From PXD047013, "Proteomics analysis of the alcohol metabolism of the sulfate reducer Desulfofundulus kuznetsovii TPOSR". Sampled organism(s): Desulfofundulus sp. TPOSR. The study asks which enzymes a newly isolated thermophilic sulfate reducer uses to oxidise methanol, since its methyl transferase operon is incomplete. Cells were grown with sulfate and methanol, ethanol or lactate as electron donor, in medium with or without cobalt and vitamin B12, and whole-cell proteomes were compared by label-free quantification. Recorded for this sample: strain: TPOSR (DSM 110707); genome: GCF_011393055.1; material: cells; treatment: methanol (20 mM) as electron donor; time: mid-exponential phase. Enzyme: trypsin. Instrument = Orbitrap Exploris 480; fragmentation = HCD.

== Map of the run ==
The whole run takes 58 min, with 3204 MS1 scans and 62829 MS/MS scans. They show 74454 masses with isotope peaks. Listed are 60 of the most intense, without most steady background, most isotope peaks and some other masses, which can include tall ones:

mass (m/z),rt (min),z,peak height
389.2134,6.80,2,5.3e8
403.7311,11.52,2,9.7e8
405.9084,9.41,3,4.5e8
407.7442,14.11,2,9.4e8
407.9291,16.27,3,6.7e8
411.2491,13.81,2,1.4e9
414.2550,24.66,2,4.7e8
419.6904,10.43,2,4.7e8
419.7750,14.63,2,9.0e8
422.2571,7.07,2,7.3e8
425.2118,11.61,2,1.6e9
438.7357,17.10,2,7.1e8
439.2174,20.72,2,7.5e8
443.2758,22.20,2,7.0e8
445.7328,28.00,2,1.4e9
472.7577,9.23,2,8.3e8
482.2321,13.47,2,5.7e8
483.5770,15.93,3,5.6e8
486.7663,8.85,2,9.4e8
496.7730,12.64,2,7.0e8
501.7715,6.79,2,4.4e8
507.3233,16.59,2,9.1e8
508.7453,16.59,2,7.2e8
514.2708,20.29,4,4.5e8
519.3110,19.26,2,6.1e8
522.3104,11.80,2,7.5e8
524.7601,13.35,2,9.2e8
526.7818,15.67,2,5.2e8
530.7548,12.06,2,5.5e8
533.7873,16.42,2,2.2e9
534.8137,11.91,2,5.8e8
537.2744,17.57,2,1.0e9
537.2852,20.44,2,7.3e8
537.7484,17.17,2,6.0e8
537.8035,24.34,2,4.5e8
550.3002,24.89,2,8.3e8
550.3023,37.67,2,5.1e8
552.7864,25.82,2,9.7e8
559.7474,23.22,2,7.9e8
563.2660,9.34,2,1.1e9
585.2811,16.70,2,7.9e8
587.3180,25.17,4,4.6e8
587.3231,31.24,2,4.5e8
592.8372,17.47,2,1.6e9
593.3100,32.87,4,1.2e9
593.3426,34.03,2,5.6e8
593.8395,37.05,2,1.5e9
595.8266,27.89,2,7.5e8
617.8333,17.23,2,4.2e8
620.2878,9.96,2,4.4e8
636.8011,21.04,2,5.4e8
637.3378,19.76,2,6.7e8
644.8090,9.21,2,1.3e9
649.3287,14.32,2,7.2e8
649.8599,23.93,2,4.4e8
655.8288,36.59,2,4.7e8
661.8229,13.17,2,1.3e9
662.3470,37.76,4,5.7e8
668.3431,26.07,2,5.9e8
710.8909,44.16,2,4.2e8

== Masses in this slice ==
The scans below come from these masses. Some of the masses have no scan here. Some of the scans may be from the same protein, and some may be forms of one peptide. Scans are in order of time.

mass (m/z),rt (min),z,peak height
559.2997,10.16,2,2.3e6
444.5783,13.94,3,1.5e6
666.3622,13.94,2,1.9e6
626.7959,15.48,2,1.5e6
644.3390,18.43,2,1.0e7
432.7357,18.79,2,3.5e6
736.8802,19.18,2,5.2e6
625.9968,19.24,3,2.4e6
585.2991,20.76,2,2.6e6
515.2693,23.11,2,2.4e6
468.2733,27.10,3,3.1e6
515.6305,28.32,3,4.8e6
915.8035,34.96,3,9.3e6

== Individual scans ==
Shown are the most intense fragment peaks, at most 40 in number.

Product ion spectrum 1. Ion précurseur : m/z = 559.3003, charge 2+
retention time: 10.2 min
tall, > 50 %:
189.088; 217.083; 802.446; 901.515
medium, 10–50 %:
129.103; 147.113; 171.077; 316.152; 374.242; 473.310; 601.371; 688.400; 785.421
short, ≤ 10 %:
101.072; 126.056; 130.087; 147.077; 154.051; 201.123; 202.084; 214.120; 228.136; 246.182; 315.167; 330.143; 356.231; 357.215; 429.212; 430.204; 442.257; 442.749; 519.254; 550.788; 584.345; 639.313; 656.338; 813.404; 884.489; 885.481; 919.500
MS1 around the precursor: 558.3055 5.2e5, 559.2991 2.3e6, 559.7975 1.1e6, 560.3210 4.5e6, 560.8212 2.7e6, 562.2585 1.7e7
Candidate: SEVNSQVQVK, probability 0.99
Peak labels:
  147.11 y1
  246.18 y2
  374.24 y3
  473.31 y4
  601.37 y5
  688.40 y6
  802.45 y7
  901.52 y8
  217.08 b2
  316.15 b3
  129.10 y1-18
  130.09 y1-17
  356.23 y3-18
  357.22 y3-17
  584.35 y5-17
  785.42 y7-17
  884.49 y8-17
  442.26 y8-18(2+)
  442.75 y8-17(2+)
  189.09 a2
  550.79 precursor-17(2+)
  202.08 internal-NS
  214.12 internal-VN
  228.14 internal-QV
  315.17 internal-SQV
  330.14 internal-NSQ
  429.21 internal-VNSQ
  101.07 immonium Q

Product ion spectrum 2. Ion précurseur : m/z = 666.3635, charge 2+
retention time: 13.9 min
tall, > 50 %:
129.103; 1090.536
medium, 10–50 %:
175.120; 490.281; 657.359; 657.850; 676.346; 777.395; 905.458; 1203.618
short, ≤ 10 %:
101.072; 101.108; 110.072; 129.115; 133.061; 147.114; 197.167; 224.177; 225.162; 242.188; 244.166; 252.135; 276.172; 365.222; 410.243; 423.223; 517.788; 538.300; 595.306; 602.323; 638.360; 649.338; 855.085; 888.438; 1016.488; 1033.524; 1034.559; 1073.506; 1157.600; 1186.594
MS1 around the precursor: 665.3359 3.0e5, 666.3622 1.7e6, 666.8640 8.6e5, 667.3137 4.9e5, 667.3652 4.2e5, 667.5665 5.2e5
Candidate: KLGQQTGEMALR, probability 0.99
Peak labels:
  175.12 y1
  490.28 y4
  676.35 y6
  777.40 y7
  905.46 y8
  1033.52 y9
  1090.54 y10
  1203.62 y11
  602.32 y11(2+)
  242.19 b2
  1157.60 b11
  888.44 y8-17
  1016.49 y9-17
  1073.51 y10-17
  1186.59 y11-17
  224.18 b2-18
  225.16 b2-17
  410.24 b4-17
  538.30 b5-17
  638.36 b6-18
  101.11 a1
  657.36 precursor-18(2+)
  657.85 precursor-17(2+)
  101.07 immonium Q
  129.12 immonium R

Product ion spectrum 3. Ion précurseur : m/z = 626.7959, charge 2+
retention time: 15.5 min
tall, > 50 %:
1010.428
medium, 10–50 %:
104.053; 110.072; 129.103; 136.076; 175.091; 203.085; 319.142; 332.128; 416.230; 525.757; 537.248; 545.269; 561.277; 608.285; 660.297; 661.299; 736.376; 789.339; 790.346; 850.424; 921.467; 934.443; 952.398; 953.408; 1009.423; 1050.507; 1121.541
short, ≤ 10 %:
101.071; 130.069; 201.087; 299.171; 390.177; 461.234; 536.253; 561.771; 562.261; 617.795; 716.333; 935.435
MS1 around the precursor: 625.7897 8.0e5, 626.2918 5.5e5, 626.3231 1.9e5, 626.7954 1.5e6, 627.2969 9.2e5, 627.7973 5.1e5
Candidate: MAEANKAFAHY, probability 0.99
Peak labels:
  319.14 y2
  390.18 y3
  537.25 y4
  608.29 y5
  736.38 y6
  850.42 y7
  921.47 y8
  461.23 y8(2+)
  1050.51 y9
  525.76 y9(2+)
  1121.54 y10
  561.28 y10(2+)
  203.09 b2
  332.13 b3
  716.33 b7
  934.44 b9
  536.25 b10(2+)
  175.09 a2
  617.80 precursor-18(2+)
  201.09 internal-AE
  104.05 immonium M
  110.07 immonium H
  136.08 immonium Y

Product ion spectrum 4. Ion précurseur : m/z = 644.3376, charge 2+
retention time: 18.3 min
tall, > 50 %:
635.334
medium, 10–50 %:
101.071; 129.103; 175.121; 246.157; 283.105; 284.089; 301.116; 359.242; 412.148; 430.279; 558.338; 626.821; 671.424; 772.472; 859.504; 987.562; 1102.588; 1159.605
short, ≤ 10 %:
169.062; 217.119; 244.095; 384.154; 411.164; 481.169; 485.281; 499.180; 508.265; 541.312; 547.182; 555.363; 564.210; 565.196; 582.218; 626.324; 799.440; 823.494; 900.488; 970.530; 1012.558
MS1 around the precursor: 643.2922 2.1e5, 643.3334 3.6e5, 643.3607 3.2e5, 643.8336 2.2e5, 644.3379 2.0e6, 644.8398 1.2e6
Candidate: QGDQSTLQAIAR, probability 0.99
Peak labels:
  175.12 y1
  246.16 y2
  359.24 y3
  430.28 y4
  558.34 y5
  671.42 y6
  772.47 y7
  859.50 y8
  987.56 y9
  1102.59 y10
  1159.61 y11
  301.12 b3
  541.31 y5-17
  970.53 y9-17
  485.28 y9-18(2+)
  169.06 b2-17
  283.11 b3-18
  284.09 b3-17
  411.16 b4-18
  412.15 b4-17
  499.18 b5-17
  101.07 a1
  635.33 precursor-18(2+)
  244.10 internal-DQ

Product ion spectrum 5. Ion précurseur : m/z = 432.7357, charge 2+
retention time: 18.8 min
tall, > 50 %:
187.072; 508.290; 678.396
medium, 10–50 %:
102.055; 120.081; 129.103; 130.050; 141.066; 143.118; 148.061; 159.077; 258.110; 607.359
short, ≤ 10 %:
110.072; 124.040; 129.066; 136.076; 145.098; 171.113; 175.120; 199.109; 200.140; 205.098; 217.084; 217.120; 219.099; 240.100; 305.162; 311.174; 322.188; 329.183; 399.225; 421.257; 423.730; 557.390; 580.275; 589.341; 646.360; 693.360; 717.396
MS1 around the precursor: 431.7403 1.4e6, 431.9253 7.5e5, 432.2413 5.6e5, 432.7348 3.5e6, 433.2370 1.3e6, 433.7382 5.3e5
Candidate: GEAVSVFR, probability 0.99
Peak labels:
  175.12 y1
  322.19 y2
  421.26 y3
  508.29 y4
  607.36 y5
  678.40 y6
  187.07 b2
  258.11 b3
  305.16 y2-17
  240.10 b3-18
  159.08 a2
  423.73 precursor-18(2+)
  143.12 internal-AV-28
  171.11 internal-AV
  102.06 immonium E
  120.08 immonium F

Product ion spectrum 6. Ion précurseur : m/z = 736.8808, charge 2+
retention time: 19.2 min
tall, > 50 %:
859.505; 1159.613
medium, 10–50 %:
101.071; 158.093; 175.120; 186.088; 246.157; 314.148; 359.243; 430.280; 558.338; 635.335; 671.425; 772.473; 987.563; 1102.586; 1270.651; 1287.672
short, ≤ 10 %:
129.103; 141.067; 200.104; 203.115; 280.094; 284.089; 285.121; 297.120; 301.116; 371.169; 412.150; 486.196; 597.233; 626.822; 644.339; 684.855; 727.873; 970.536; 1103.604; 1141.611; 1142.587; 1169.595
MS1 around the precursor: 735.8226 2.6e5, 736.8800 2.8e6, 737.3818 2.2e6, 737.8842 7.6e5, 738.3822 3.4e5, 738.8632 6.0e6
Compared with scan 4, the neutral mass is about 185.09 Da heavier. Recurring here: that scan's y4, y5, y6, y7, y8, y9, y10 and y11. Moved by the same mass: that scan's b3 to 486.20 (b5 here).
Candidate: NAQGDQSTLQAIAR, probability 0.99
Peak labels:
  175.12 y1
  246.16 y2
  359.24 y3
  430.28 y4
  558.34 y5
  671.43 y6
  772.47 y7
  859.51 y8
  987.56 y9
  1102.59 y10
  1159.61 y11
  1287.67 y12
  644.34 y12(2+)
  186.09 b2
  314.15 b3
  371.17 b4
  486.20 b5
  970.54 y9-17
  1141.61 y11-18
  1142.59 y11-17
  1270.65 y12-17
  635.34 y12-18(2+)
  297.12 b3-17
  597.23 b6-17
  158.09 a2
  727.87 precursor-18(2+)
  200.10 internal-AQ
  301.12 internal-QGD
  101.07 immonium Q

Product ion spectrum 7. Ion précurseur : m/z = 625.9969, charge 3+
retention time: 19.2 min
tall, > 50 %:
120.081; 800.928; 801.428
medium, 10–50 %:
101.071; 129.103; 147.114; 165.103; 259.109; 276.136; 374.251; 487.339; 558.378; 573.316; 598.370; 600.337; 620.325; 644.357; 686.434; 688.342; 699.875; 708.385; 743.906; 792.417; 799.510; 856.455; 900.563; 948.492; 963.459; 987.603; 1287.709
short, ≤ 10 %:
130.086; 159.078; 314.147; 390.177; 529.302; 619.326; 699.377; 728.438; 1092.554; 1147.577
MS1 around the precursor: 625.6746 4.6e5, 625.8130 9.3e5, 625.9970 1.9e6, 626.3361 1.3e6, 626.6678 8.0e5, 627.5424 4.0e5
Candidate: FQNAQGDQSTLQAIARK, probability 0.99
Peak labels:
  147.11 y1
  374.25 y3
  487.34 y4
  558.38 y5
  686.43 y6
  799.51 y7
  900.56 y8
  987.60 y9
  1287.71 y12
  644.36 y12(2+)
  708.39 y13(2+)
  743.91 y14(2+)
  800.93 y15(2+)
  276.14 b2
  390.18 b3
  129.10 y1-18
  130.09 y1-17
  699.38 y13-18(2+)
  699.88 y13-17(2+)
  792.42 y15-17(2+)
  856.46 y16-17(2+)
  259.11 b2-17
  620.33 precursor-17(3+)
  314.15 internal-QNA
  101.07 immonium Q
  120.08 immonium F
  801.43 y15(2+) 13C

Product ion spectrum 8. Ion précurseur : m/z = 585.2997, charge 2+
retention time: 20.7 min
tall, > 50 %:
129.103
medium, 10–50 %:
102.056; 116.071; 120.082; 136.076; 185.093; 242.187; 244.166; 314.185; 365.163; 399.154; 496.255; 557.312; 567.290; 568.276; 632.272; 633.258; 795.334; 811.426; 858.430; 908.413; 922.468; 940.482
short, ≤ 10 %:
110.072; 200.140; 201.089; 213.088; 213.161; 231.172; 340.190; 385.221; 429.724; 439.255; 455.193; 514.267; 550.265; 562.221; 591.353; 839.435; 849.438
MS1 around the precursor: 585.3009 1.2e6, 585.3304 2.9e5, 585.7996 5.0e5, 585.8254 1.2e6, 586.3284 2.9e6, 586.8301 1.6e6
Candidate: QTEGYAYIKP, probability 0.99
Peak labels:
  116.07 y1
  244.17 y2
  591.35 y5
  940.48 y8
  922.47 y8-18
  213.09 b2-17
  399.15 b4-17
  562.22 b5-17
  632.27 b6-18
  633.26 b6-17
  795.33 b7-18
  908.41 b8-18
  455.19 internal-GYAY
  102.06 immonium E
  136.08 immonium Y

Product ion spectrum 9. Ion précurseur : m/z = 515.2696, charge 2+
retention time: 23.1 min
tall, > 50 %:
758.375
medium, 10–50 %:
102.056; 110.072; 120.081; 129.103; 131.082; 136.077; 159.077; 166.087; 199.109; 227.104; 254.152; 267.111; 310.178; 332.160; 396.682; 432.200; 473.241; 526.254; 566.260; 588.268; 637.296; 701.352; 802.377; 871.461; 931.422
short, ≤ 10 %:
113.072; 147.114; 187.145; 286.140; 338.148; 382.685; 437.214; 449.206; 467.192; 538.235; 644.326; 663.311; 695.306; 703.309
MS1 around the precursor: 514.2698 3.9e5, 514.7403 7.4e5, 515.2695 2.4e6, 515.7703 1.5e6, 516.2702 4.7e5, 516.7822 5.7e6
Candidate: GTIGIDYYK, probability 0.99
Peak labels:
  147.11 y1
  310.18 y2
  473.24 y3
  588.27 y4
  701.35 y5
  758.38 y6
  871.46 y7
  159.08 b2
  129.10 y1-18
  254.15 b3-18
  131.08 a2
  286.14 internal-GID
  449.21 internal-GIDY
  136.08 immonium Y

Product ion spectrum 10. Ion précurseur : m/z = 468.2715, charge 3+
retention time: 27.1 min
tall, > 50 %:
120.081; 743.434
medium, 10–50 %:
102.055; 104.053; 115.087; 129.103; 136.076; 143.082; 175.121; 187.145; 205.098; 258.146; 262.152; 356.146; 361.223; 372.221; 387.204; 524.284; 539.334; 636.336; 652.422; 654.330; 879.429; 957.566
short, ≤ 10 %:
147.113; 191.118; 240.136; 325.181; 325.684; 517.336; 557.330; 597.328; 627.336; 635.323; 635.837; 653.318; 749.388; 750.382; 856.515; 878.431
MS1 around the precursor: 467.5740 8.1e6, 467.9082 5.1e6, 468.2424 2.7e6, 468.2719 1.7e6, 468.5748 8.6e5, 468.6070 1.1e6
Candidate: AAFGVTIPEELKK, probability 0.99
Peak labels:
  147.11 y1
  517.34 y4
  743.43 y6
  372.22 y6(2+)
  856.52 y7
  957.57 y8
  557.33 y10(2+)
  143.08 b2
  129.10 y1-18
  115.09 a2
  262.15 a3
  205.10 internal-FG
  240.14 internal-GVT-18
  258.15 internal-GVT
  356.15 internal-PEE
  597.33 internal-PEELK
  102.06 immonium E
  120.08 immonium F

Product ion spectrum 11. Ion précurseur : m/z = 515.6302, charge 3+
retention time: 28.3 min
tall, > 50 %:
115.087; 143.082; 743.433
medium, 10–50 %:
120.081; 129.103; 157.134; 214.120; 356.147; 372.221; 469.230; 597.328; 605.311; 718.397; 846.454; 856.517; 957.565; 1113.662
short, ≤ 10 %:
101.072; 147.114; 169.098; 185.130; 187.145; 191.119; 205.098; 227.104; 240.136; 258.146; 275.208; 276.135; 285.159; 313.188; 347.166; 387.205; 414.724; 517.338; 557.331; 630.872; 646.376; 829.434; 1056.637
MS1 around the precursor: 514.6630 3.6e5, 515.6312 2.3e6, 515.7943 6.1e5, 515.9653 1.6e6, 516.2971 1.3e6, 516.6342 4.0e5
Compared with scan 10, the neutral mass is about 142.08 Da heavier. Recurring here: that scan's b2, y1, y4, y6, y6(2+), y7, y8 and y10(2+).
Candidate: AAAAFGVTIPEELKK, probability 0.99
Peak labels:
  147.11 y1
  275.21 y2
  517.34 y4
  646.38 y5
  743.43 y6
  372.22 y6(2+)
  856.52 y7
  957.57 y8
  1056.64 y9
  1113.66 y10
  557.33 y10(2+)
  630.87 y11(2+)
  143.08 b2
  214.12 b3
  285.16 b4
  129.10 y1-18
  115.09 a2
  205.10 internal-FG
  227.10 internal-PE
  240.14 internal-GVT-18
  258.15 internal-GVT
  276.14 internal-AFG
  356.15 internal-PEE
  469.23 internal-IPEE
  597.33 internal-PEELK
  120.08 immonium F
Further peaks fit a co-eluting peptide: AIQLGMELR (2+), giving b2 185.13, b3 313.19, y5 605.31, y6 718.40, y7 846.45

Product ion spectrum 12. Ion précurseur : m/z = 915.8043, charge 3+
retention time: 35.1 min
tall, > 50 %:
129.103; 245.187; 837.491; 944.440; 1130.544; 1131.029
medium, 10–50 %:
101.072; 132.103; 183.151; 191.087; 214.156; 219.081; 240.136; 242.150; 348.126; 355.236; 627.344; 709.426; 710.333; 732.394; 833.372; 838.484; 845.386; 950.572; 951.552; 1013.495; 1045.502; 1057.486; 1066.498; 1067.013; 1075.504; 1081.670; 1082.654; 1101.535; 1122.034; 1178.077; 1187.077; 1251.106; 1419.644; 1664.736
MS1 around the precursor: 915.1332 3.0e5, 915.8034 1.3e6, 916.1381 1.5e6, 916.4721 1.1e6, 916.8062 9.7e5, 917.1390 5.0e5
Candidate: SMEKPGTNVTGTTDMNPIKEQLQLL, probability 0.99
Peak labels:
  132.10 y1
  245.19 y2
  1081.67 y9
  219.08 b2
  348.13 b3
  845.39 b8
  944.44 b9
  1045.50 b10
  1419.64 b14
  710.33 b14(2+)
  1664.74 b16
  1066.50 b20(2+)
  1130.54 b21(2+)
  1187.08 b22(2+)
  1251.11 b23(2+)
  355.24 y3-18
  1057.49 b20-18(2+)
  1122.03 b21-17(2+)
  1178.08 b22-18(2+)
  191.09 a2
  214.16 internal-QL-28
  242.15 internal-QL
  709.43 internal-PIKEQL
  101.07 immonium Q

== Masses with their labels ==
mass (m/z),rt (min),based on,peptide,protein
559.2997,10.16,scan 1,SEVNSQVQVK,Putative ABC transport system substrate-binding protein (A0A1M6JRJ3)
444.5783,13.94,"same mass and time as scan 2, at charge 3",KLGQQTGEMALR,Putative ABC transport system substrate-binding protein (A0A1M6JRJ3)
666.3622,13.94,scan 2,KLGQQTGEMALR,Putative ABC transport system substrate-binding protein (A0A1M6JRJ3)
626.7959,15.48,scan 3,MAEANKAFAHY,rpsG
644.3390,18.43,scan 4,QGDQSTLQAIAR,Putative ABC transport system substrate-binding protein (A0A1M6JRJ3)
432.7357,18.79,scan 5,GEAVSVFR,Uncharacterized protein (A0A1M6JXW8)
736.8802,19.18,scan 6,NAQGDQSTLQAIAR,Putative ABC transport system substrate-binding protein (A0A1M6JRJ3)
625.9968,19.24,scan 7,FQNAQGDQSTLQAIARK,Putative ABC transport system substrate-binding protein (A0A1M6JRJ3)
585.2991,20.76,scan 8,QTEGYAYIKP,Uncharacterized protein (A0A1M6JXW8)
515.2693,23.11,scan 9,GTIGIDYYK,Putative ABC transport system substrate-binding protein (A0A1M6JRJ3)
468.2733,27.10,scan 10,AAFGVTIPEELKK,Putative ABC transport system substrate-binding protein (A0A1M6JRJ3)
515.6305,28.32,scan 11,AAAAFGVTIPEELKK,Putative ABC transport system substrate-binding protein (A0A1M6JRJ3)
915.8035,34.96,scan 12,SMEKPGTNVTGTTDMNPIKEQLQLL,Putative ABC transport system substrate-binding protein (A0A1M6JRJ3)

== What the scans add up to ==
- Scans 1, 2, 4, 6, 7, 9, 10, 11 and 12: 9 peptides of Putative ABC transport system substrate-binding protein (SAMN02745219_02680, A0A1M6JRJ3, Desulfofundulus thermosubterraneus). These scans cover residues 75-91, 136-160, 177-186, 264-283 and 309-323 of its 330 residues.
- Scans 5 and 8: 2 peptides of Uncharacterized protein (SAMN02745219_02731, A0A1M6JXW8, Desulfofundulus thermosubterraneus). These scans cover residues 43-50 and 119-128 of its 128 residues.